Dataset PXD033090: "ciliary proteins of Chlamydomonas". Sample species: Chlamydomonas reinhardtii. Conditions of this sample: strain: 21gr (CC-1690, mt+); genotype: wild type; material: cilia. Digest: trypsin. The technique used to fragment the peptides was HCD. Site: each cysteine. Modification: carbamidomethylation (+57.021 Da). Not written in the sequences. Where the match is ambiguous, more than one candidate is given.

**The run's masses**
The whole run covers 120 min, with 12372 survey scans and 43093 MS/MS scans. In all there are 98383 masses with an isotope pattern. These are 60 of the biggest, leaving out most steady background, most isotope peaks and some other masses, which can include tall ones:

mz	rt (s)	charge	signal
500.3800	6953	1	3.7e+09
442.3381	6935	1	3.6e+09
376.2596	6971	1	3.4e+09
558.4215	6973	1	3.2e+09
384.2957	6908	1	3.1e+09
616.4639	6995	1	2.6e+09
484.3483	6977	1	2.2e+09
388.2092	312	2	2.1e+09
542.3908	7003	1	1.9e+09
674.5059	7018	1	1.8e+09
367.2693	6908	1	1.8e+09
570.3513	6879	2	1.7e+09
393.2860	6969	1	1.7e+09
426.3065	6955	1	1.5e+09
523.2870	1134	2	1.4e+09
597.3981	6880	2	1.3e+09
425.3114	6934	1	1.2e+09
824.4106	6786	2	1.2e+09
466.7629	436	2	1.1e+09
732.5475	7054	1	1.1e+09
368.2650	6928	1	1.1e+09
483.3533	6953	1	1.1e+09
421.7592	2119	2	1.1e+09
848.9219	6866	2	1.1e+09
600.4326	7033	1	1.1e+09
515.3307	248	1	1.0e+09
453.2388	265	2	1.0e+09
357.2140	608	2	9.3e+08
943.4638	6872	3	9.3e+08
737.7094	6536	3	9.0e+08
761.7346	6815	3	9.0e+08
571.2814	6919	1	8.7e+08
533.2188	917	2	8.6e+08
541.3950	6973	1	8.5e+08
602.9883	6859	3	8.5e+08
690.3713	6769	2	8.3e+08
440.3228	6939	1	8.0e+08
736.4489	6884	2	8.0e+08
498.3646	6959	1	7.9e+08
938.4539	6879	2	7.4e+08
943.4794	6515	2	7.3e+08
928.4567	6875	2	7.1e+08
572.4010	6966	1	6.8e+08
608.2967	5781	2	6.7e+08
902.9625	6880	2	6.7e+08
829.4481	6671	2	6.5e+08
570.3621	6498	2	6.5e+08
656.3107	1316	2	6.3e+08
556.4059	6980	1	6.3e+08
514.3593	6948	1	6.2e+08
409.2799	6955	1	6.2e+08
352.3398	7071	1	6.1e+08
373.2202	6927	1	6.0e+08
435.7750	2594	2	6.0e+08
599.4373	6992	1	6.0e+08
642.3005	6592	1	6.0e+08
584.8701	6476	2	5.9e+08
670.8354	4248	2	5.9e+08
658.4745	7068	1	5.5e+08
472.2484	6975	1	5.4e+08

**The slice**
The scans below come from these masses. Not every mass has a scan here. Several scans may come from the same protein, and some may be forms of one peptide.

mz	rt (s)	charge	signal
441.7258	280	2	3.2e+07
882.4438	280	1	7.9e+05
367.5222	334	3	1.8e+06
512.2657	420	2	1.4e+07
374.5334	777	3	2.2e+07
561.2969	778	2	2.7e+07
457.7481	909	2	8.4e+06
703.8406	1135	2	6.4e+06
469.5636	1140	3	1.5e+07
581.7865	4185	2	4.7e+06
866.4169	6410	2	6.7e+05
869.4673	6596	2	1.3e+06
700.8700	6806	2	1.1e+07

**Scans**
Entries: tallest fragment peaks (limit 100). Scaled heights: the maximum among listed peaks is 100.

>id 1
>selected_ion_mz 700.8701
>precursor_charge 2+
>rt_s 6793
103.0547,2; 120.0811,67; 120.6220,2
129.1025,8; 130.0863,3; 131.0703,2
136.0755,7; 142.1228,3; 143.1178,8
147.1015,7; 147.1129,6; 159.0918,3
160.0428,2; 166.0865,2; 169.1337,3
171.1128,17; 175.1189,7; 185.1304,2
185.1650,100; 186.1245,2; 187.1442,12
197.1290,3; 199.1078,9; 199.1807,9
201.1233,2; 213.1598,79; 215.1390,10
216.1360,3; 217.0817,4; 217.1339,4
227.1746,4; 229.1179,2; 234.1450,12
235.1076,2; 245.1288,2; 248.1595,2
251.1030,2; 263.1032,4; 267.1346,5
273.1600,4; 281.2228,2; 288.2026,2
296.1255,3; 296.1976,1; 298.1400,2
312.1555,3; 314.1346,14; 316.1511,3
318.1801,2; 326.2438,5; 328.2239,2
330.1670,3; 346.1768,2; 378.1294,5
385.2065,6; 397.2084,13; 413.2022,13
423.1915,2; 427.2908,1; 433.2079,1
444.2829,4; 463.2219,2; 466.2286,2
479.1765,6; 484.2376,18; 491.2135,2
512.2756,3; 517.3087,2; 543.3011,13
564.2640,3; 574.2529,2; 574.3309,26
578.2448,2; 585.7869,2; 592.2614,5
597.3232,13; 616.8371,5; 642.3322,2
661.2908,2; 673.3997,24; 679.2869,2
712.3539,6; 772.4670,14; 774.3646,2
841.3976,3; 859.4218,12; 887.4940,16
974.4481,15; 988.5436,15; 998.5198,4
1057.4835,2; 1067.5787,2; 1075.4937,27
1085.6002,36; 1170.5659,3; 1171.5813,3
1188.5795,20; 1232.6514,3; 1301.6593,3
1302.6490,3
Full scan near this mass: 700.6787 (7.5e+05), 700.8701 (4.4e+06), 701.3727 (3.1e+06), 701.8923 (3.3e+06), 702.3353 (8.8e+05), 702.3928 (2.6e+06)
First choice: VLLTDFDLSYSK [0.99]
Source protein: Phototropin (PHOT, Q8LPD9)
Assignments:
120.0811 → immonium F
129.1025 → y1-H2O
130.0863 → y1-NH3
136.0755 → immonium Y
147.1129 → y1
185.1650 → a2
187.1442 → internal LT-CO
197.1290 → internal LT-H2O
199.1807 → internal LL-CO
201.1233 → internal LS
213.1598 → b2
215.1390 → internal LT
216.1360 → y2-H2O
217.0817 → internal TD
227.1746 → internal LL
229.1179 → internal DL
234.1450 → y2
235.1076 → internal DF-CO
251.1030 → internal SY
263.1032 → internal DF
298.1400 → internal DLS-H2O
312.1555 → internal LTD-H2O
316.1511 → internal DLS
326.2438 → b3
328.2239 → internal LLT
330.1670 → internal LTD
378.1294 → internal DFD
397.2084 → y3
427.2908 → b4
463.2219 → internal FDLS
466.2286 → y4-H2O
479.1765 → internal TDFD
484.2376 → y4
491.2135 → internal DFDL
585.7869 → y10-H2O++
597.3232 → y5
642.3322 → y11-H2O++
712.3539 → y6
859.4218 → y7
974.4481 → y8
1057.4835 → y9-H2O
1075.4937 → y9
1170.5659 → y10-H2O
1188.5795 → y10
1301.6593 → y11

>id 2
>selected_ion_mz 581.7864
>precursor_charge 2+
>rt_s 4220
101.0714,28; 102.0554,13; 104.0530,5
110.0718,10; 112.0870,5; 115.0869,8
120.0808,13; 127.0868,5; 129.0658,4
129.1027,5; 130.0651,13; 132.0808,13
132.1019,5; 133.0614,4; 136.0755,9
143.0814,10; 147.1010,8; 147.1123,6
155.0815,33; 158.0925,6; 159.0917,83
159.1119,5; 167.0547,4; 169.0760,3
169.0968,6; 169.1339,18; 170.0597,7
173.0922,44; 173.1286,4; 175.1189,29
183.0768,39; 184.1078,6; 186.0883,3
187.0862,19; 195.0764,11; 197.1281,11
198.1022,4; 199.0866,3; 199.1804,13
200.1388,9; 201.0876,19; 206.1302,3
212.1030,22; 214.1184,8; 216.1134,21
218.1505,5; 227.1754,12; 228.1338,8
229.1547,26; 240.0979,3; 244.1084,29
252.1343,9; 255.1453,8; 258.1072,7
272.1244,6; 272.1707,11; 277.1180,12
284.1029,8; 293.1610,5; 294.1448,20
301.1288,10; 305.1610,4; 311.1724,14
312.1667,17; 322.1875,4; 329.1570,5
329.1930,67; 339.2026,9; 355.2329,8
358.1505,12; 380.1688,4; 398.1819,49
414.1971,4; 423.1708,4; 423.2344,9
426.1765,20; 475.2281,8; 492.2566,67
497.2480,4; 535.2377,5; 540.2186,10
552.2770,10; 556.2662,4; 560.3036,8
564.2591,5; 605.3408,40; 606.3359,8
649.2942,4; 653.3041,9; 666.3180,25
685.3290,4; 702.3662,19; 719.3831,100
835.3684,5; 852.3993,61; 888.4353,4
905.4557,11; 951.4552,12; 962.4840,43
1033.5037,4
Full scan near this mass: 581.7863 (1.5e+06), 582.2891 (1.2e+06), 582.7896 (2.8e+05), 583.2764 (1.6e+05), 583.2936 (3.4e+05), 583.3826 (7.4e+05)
First choice: EAGWNLYGPR [0.99]
Source protein: Uncharacterized protein (CHLRE_15g639100v5, A0A2K3CWR1)
Assignments:
101.0714 → internal AG-CO
102.0554 → a1
112.0870 → immonium R-NH3
127.0868 → internal GP-CO
129.0658 → internal AG
136.0755 → immonium Y
155.0815 → internal GP
158.0925 → y1-NH3
159.0917 → immonium W
173.0922 → a2
175.1189 → y1
183.0768 → b2-H2O
200.1388 → internal NL-CO
201.0876 → b2
216.1134 → internal GW-CO
228.1338 → internal NL
240.0979 → b3-H2O
244.1084 → internal GW
255.1453 → y2-NH3
258.1072 → b3
272.1707 → y2
301.1288 → internal WN
312.1667 → y3-NH3
329.1930 → y3
358.1505 → internal GWN
426.1765 → b4-H2O
475.2281 → y4-NH3
492.2566 → y4
540.2186 → b5-H2O
605.3408 → y5
653.3041 → b6-H2O
719.3831 → y6
888.4353 → y7-NH3
905.4557 → y7
962.4840 → y8

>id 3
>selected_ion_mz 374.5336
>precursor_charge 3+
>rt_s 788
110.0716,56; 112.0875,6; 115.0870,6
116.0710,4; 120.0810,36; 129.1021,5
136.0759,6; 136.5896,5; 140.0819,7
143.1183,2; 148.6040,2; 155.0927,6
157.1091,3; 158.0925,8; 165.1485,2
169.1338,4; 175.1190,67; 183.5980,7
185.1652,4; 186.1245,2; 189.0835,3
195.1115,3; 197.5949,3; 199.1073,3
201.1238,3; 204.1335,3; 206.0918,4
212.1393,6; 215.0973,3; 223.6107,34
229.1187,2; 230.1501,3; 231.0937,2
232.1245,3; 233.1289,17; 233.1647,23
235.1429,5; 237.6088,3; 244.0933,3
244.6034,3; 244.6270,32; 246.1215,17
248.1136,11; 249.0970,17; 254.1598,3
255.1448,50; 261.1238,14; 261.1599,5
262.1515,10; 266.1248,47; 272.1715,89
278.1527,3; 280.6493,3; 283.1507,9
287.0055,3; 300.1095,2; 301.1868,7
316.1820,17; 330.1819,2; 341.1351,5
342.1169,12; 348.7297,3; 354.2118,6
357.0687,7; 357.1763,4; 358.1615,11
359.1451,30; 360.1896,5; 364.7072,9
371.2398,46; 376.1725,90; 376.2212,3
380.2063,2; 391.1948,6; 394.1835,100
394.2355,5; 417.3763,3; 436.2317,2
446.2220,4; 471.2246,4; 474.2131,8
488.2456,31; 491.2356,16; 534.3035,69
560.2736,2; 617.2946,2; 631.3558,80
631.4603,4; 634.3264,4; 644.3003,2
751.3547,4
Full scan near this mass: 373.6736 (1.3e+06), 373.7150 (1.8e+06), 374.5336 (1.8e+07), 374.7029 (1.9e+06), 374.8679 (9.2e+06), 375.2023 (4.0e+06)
First choice: HQQPPYVPR [0.99]
Source protein: Phototropin (PHOT, Q8LPD9)
Assignments:
110.0716 → immonium H
112.0875 → immonium R-NH3
136.0759 → immonium Y
136.5896 → y2++
157.1091 → y1-H2O
158.0925 → y1-NH3
175.1190 → y1
186.1245 → y3++
189.0835 → b3-NH3++
195.1115 → internal PP
197.5949 → b3++
233.1289 → internal PY-CO
237.6088 → b4-NH3++
246.1215 → b4++
248.1136 → b2-H2O
249.0970 → b2-NH3
254.1598 → y2-H2O
255.1448 → y2-NH3
261.1238 → internal PY
266.1248 → b2
272.1715 → y2
316.1820 → y5++
354.2118 → y3-NH3
360.1896 → internal PYV
364.7072 → y6++
371.2398 → y3
394.1835 → b3
474.2131 → b4-NH3
491.2356 → b4
534.3035 → y4
631.3558 → y5
751.3547 → b6

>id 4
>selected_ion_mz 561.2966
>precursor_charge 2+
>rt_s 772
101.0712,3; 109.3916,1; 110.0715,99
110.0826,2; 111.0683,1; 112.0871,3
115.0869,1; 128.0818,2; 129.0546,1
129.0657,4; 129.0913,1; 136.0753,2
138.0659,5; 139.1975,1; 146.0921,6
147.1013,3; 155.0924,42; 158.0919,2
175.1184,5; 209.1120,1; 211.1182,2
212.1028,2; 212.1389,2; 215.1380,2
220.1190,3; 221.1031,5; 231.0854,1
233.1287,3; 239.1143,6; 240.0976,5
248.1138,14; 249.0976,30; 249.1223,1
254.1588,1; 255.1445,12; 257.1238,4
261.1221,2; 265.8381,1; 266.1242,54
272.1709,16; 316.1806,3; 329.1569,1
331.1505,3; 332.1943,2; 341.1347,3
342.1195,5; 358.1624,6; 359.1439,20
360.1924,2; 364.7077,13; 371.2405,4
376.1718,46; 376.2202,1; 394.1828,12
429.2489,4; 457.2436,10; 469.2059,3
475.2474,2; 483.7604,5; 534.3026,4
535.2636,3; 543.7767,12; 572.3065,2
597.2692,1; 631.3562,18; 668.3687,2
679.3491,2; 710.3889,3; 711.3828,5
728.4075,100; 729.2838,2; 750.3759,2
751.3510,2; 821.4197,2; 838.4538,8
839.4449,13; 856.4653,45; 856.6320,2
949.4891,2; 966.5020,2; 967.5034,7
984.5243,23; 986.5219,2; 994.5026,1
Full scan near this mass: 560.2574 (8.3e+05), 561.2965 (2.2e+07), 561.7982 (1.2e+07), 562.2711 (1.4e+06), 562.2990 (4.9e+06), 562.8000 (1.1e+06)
The same neutral mass as scan 3, at another charge and at about the same time. Shared peaks include that scan's b6, y1, y2, y3, y4, y5, y5++ and y6++.
First choice: HQQPPYVPR [0.99]
Source protein: Phototropin (PHOT, Q8LPD9)
Assignments:
101.0712 → immonium Q
110.0715 → immonium H
112.0871 → immonium R-NH3
136.0753 → immonium Y
158.0919 → y1-NH3
175.1184 → y1
233.1287 → internal PY-CO
248.1138 → b2-H2O
249.0976 → b2-NH3
254.1588 → y2-H2O
255.1445 → y2-NH3
257.1238 → internal QQ
261.1221 → internal PY
266.1242 → b2
272.1709 → y2
316.1806 → y5++
360.1924 → internal PYV
364.7077 → y6++
371.2405 → y3
376.1718 → b3-H2O
394.1828 → b3
457.2436 → internal PPYV
534.3026 → y4
631.3562 → y5
711.3828 → y6-NH3
728.4075 → y6
751.3510 → b6
839.4449 → y7-NH3
856.4653 → y7
967.5034 → y8-NH3
984.5243 → y8

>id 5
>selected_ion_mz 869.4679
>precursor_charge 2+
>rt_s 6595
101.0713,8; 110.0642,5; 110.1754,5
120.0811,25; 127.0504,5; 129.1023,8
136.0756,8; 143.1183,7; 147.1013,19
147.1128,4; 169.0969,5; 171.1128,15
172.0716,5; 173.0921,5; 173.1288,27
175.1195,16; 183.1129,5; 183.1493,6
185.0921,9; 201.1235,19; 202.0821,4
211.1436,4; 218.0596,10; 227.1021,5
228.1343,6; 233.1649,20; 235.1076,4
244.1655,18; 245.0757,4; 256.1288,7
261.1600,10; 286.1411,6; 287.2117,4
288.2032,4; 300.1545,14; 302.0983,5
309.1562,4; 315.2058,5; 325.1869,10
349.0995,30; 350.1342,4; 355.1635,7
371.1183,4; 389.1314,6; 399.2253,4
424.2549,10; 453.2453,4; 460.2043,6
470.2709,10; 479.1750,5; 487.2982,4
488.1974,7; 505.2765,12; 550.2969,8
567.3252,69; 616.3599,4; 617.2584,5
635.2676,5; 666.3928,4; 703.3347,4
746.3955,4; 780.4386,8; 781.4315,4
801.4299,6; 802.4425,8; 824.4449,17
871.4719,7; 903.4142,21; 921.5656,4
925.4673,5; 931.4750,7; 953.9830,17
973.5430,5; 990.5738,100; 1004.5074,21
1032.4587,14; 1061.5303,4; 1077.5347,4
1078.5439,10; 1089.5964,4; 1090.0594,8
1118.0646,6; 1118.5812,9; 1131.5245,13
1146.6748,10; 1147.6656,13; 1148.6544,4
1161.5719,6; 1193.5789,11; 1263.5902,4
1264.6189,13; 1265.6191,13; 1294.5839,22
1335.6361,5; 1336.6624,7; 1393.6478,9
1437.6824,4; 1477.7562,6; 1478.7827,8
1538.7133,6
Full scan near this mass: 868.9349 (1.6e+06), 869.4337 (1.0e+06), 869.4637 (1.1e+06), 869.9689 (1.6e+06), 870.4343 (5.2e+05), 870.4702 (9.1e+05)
First choice: IFSDEGVPINVPPPTR [0.99]
Source protein: Uncharacterized protein (CHLRE_15g639100v5, A0A2K3CWR1)
Assignments:
120.0811 → immonium F
175.1195 → y1
233.1649 → a2
261.1600 → b2
286.1411 → internal EGV
302.0983 → internal DEG
325.1869 → internal PIN
350.1342 → internal FSD
389.1314 → internal SDEG
424.2549 → internal VPIN
453.2453 → y4-NH3
470.2709 → y4
479.1750 → internal FSDE
550.2969 → y5-NH3
567.3252 → y5
666.3928 → y6
780.4386 → y7
973.5430 → y9-NH3
990.5738 → y9
1146.6748 → y11
1477.7562 → y14

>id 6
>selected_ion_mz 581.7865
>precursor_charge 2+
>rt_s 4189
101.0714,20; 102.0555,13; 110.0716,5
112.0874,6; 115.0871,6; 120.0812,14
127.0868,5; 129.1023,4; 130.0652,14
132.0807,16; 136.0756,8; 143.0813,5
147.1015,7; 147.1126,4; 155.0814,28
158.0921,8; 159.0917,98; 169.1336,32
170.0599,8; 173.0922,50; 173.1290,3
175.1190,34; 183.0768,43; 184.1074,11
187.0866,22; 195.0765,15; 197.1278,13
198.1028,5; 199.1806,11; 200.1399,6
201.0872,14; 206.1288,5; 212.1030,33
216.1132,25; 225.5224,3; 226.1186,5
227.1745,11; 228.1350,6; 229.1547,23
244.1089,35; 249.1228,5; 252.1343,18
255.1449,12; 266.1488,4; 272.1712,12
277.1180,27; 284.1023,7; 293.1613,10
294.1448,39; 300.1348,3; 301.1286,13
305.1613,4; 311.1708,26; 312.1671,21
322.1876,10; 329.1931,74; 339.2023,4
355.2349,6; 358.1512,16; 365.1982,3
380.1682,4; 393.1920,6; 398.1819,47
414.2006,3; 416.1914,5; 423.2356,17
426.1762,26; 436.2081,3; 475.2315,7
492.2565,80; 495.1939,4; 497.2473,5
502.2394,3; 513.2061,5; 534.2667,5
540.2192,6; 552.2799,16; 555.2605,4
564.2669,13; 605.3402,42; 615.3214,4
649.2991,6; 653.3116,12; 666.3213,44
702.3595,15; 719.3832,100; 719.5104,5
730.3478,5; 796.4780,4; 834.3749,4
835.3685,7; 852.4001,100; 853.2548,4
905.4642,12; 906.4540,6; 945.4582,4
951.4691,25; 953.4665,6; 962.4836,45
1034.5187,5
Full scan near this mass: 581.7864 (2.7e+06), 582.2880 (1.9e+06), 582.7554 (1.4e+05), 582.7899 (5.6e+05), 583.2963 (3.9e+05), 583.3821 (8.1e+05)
The same precursor as scan 2. Shared peaks include that scan's y1, y2, y3, y4, y5, y6, y7 and y8.
First choice: EAGWNLYGPR [0.99]
Source protein: Uncharacterized protein (CHLRE_15g639100v5, A0A2K3CWR1)
Assignments:
102.0555 → a1
112.0874 → immonium R-NH3
127.0868 → internal GP-CO
136.0756 → immonium Y
155.0814 → internal GP
158.0921 → y1-NH3
159.0917 → immonium W
173.0922 → a2
175.1190 → y1
183.0768 → b2-H2O
200.1399 → internal NL-CO
201.0872 → b2
216.1132 → internal GW-CO
228.1350 → internal NL
244.1089 → internal GW
255.1449 → y2-NH3
272.1712 → y2
301.1286 → internal WN
312.1671 → y3-NH3
329.1931 → y3
358.1512 → internal GWN
426.1762 → b4-H2O
475.2315 → y4-NH3
492.2565 → y4
540.2192 → b5-H2O
605.3402 → y5
702.3595 → y6-NH3
719.3832 → y6
834.3749 → b7
905.4642 → y7
945.4582 → y8-NH3
962.4836 → y8

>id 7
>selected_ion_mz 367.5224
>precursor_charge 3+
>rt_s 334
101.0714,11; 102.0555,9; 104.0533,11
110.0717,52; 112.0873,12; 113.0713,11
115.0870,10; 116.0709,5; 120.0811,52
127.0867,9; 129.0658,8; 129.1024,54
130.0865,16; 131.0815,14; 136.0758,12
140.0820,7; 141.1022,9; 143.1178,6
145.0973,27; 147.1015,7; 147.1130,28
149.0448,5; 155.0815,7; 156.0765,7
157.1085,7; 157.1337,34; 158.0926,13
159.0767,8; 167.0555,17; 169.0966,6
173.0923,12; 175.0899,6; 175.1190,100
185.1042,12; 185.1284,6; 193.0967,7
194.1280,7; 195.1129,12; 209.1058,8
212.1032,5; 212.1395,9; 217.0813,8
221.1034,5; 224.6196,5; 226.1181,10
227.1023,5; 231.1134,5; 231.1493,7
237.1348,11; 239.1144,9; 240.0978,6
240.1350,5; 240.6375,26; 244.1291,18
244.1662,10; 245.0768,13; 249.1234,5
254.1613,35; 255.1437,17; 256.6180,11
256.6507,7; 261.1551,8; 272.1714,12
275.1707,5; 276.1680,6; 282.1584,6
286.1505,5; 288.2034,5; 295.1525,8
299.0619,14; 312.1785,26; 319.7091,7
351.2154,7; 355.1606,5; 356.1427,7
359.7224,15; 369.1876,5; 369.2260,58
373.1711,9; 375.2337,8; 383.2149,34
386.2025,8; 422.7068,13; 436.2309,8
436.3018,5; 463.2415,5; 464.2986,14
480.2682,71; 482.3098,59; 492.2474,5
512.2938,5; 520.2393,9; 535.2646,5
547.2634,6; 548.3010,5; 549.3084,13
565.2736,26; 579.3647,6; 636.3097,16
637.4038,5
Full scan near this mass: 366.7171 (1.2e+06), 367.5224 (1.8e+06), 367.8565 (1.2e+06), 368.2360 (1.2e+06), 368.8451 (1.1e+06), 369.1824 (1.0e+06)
First choice: KDEFTPAHR [0.99]
Source protein: Protein SYS1 homolog (CHLRE_04g217906v5, A8JER1)
Assignments:
102.0555 → immonium E
110.0717 → immonium H
112.0873 → immonium R-NH3
120.0811 → immonium F
157.1085 → y1-H2O
158.0926 → y1-NH3
175.1190 → y1
226.1181 → b2-H2O
227.1023 → b2-NH3
240.6375 → y4++
244.1291 → b2
282.1584 → y5-H2O++
295.1525 → y2-NH3
312.1785 → y2
355.1606 → b3-H2O
356.1427 → b3-NH3
373.1711 → b3
383.2149 → y3
463.2415 → y4-NH3
480.2682 → y4
492.2474 → a4
520.2393 → b4

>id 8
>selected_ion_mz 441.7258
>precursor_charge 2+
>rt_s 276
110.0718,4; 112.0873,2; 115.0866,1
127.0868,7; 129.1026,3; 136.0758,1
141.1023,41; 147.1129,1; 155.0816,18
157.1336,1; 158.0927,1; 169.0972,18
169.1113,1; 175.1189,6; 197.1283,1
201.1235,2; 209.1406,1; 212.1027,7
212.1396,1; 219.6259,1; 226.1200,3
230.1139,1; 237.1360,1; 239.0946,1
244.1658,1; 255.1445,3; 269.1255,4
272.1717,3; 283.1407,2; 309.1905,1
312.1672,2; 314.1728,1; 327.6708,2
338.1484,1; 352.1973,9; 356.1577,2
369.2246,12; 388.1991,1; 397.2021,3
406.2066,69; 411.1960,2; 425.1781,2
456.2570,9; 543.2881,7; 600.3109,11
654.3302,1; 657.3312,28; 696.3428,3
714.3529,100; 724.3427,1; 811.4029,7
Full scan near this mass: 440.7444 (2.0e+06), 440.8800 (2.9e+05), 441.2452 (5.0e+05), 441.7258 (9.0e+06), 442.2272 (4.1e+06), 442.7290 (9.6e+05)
First choice: APGGGSSPPR [0.99]
Source protein: Uncharacterized protein (CHLRE_15g639100v5, A0A2K3CWR1)
Assignments:
112.0873 → immonium R-NH3
127.0868 → internal PG-CO
141.1023 → a2
155.0816 → internal PG
158.0927 → y1-NH3
169.0972 → b2
175.1189 → y1
212.1027 → internal PGG
226.1200 → b3
255.1445 → y2-NH3
269.1255 → internal PGGG
272.1717 → y2
283.1407 → b4
352.1973 → y3-NH3
356.1577 → internal PGGGS
369.2246 → y3
397.2021 → y9-H2O++
406.2066 → y9++
456.2570 → y4
543.2881 → y5
600.3109 → y6
657.3312 → y7
696.3428 → y8-H2O
714.3529 → y8
811.4029 → y9

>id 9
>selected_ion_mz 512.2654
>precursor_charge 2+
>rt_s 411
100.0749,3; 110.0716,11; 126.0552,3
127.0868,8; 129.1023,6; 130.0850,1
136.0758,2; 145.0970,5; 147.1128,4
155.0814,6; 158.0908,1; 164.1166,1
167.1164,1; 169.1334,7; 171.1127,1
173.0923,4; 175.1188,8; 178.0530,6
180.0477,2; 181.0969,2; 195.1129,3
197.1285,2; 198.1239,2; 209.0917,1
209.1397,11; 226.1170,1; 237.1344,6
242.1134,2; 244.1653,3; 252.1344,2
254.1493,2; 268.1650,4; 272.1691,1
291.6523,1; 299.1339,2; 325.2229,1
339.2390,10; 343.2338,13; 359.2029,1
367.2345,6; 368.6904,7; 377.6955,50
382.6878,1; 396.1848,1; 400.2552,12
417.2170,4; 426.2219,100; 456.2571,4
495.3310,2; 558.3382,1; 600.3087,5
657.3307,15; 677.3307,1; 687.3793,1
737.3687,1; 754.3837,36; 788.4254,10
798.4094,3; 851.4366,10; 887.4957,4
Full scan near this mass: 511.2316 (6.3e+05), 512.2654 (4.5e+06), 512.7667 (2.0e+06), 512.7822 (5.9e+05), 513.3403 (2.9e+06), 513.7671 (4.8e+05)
First choice: ATPPGSGPPSR [0.99]
Source protein: Uncharacterized protein (CHLRE_15g639100v5, A0A2K3CWR1)
Assignments:
145.0970 → a2
155.0814 → b2-H2O
158.0908 → y1-NH3
167.1164 → internal PP-CO
173.0923 → b2
175.1188 → y1
195.1129 → internal PP
242.1134 → internal PGS
252.1344 → b3-H2O
291.6523 → y6-H2O++
299.1339 → internal PGSG
359.2029 → y3
368.6904 → y8-H2O++
377.6955 → y8++
396.1848 → internal PPGSG
417.2170 → y9-H2O++
426.2219 → y9++
456.2571 → y4
600.3087 → y6
657.3307 → y7
754.3837 → y8
851.4366 → y9

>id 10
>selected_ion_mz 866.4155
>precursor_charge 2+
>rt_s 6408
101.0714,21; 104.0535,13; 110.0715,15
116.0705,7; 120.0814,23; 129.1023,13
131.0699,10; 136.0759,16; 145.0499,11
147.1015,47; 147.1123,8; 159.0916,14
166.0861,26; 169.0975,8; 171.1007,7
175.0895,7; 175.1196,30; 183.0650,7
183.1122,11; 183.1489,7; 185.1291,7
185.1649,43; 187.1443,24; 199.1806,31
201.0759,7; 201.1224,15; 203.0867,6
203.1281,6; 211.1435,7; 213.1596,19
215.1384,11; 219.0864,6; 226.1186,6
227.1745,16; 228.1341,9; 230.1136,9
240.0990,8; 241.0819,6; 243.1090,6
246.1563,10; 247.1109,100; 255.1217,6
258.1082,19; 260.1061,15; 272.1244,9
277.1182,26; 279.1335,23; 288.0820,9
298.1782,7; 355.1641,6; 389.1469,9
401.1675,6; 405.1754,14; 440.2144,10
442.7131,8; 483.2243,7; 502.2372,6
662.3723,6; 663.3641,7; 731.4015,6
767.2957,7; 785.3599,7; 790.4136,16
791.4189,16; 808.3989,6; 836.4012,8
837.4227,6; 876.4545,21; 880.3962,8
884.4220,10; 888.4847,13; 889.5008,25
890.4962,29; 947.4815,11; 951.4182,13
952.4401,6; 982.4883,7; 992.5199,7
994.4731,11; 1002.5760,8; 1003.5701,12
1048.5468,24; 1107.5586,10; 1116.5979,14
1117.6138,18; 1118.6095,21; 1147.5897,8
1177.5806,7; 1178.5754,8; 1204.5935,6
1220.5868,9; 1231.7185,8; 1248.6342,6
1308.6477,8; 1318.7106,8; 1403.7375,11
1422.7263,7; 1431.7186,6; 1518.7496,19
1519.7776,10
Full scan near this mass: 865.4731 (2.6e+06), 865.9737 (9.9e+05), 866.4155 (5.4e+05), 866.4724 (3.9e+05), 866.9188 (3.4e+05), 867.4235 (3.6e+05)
First choice: unassigned

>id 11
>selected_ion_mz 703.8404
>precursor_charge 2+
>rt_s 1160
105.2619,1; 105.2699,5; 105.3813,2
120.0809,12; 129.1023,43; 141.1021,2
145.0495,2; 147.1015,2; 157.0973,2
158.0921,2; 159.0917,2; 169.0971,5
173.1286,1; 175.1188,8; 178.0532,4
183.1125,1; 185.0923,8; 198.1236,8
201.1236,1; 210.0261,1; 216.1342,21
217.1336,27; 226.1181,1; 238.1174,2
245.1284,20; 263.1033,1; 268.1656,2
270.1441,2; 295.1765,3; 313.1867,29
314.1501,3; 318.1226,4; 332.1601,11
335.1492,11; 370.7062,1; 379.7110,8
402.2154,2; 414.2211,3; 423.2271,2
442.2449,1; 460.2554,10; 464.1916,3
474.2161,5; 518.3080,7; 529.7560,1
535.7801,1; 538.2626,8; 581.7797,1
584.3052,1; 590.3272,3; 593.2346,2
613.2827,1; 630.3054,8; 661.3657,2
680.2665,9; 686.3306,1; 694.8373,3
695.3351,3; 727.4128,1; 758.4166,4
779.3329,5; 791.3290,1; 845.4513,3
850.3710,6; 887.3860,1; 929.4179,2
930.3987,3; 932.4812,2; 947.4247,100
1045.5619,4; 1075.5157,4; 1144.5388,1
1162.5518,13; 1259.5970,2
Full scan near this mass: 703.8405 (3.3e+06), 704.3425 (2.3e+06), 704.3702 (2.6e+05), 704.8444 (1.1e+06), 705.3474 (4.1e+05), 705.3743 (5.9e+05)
First choice: FPSKPAVSEECR [0.99]
Source protein: Phototropin (PHOT, Q8LPD9)
Assignments:
120.0809 → immonium F
141.1021 → internal PA-CO
157.0973 → internal PS-CO
158.0921 → y1-NH3
169.0971 → internal PA
175.1188 → y1
185.0923 → internal PS
198.1236 → internal SK-H2O
216.1342 → internal SK
217.1336 → a2
245.1284 → b2
268.1656 → internal PAV
295.1765 → internal PSK-H2O
313.1867 → internal PSK
314.1501 → b3-H2O
318.1226 → y2-NH3
332.1601 → b3
335.1492 → y2
442.2449 → b4-H2O
460.2554 → b4
464.1916 → y3
474.2161 → y8++
538.2626 → y9++
581.7797 → y10++
593.2346 → y4
613.2827 → internal PAVSEE
630.3054 → y11++
680.2665 → y5
694.8373 → prec-H2O++
695.3351 → prec-H2O++ 13C
727.4128 → b7
779.3329 → y6
850.3710 → y7
929.4179 → y8-H2O
930.3987 → y8-NH3
947.4247 → y8
1075.5157 → y9
1144.5388 → y10-H2O
1162.5518 → y10
1259.5970 → y11

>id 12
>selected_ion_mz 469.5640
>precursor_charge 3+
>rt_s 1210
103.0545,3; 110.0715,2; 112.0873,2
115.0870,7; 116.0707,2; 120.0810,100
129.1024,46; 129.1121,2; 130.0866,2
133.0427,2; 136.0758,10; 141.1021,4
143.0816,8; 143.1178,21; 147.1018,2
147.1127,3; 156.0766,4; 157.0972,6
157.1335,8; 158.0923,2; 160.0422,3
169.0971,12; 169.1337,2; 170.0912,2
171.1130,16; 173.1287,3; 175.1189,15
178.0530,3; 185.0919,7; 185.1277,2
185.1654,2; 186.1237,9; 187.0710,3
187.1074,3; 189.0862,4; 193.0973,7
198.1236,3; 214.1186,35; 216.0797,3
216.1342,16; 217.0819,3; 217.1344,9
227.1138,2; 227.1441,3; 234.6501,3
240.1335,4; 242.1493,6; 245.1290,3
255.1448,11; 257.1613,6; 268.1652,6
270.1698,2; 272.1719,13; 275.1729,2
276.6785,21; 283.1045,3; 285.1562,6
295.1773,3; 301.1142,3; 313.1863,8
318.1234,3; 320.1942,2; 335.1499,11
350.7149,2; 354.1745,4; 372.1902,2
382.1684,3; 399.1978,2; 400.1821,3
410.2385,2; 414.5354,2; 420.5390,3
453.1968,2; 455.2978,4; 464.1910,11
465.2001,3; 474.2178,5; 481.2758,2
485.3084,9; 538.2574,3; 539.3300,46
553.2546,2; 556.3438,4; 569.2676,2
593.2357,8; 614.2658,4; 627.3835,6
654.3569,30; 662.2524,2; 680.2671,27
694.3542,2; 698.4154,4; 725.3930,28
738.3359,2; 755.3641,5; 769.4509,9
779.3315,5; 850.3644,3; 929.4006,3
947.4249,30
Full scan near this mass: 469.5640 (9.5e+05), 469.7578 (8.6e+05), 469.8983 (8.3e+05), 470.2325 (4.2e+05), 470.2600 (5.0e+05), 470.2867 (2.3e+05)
The same neutral mass as scan 11, in a different charge state. The peaks in common include that scan's y3, y4, y5, y6, y7, y8, y8++ and y9++.
First choice: FPSKPAVSEECR [0.99]
Source protein: Phototropin (PHOT, Q8LPD9)
Assignments:
112.0873 → immonium R-NH3
120.0810 → immonium F
129.1121 → immonium R
133.0427 → immonium C(cam)
158.0923 → y1-NH3
175.1189 → y1
217.1344 → a2
227.1138 → b2-H2O
245.1290 → b2
268.1652 → internal PAV
295.1773 → internal PSK-H2O
313.1863 → internal PSK
318.1234 → y2-NH3
335.1499 → y2
410.2385 → internal PSKP
420.5390 → y11+++
464.1910 → y3
474.2178 → y8++
481.2758 → internal PSKPA
538.2574 → y9++
593.2357 → y4
662.2524 → y5-H2O
680.2671 → y5
779.3315 → y6
850.3644 → y7
929.4006 → y8-H2O
947.4249 → y8

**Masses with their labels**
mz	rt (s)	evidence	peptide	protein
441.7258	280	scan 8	APGGGSSPPR	Uncharacterized protein (A0A2K3CWR1)
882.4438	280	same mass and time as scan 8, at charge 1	APGGGSSPPR	Uncharacterized protein (A0A2K3CWR1)
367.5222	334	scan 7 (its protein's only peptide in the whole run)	KDEFTPAHR	Protein SYS1 homolog (A8JER1) (rests on one peptide)
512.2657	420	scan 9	ATPPGSGPPSR	Uncharacterized protein (A0A2K3CWR1)
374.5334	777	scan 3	HQQPPYVPR	PHOT
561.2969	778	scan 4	HQQPPYVPR	PHOT
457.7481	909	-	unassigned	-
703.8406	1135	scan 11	FPSKPAVSEECR	PHOT
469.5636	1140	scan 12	FPSKPAVSEECR	PHOT
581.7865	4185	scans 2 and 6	EAGWNLYGPR	Uncharacterized protein (A0A2K3CWR1)
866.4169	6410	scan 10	unassigned	-
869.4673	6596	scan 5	IFSDEGVPINVPPPTR	Uncharacterized protein (A0A2K3CWR1)
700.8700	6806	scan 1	VLLTDFDLSYSK	PHOT

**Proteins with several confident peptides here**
- Scans 1, 3, 4, 11 and 12: 3 peptides of Phototropin (PHOT, Q8LPD9). These scans cover residues 543-554, 671-682 and 722-730 of its 749 residues.
- Scans 2, 5, 6, 8 and 9: 4 peptides of Uncharacterized protein (CHLRE_15g639100v5, A0A2K3CWR1). These scans cover residues 219-229, 336-345, 525-534 and 636-651 of its 1070 residues.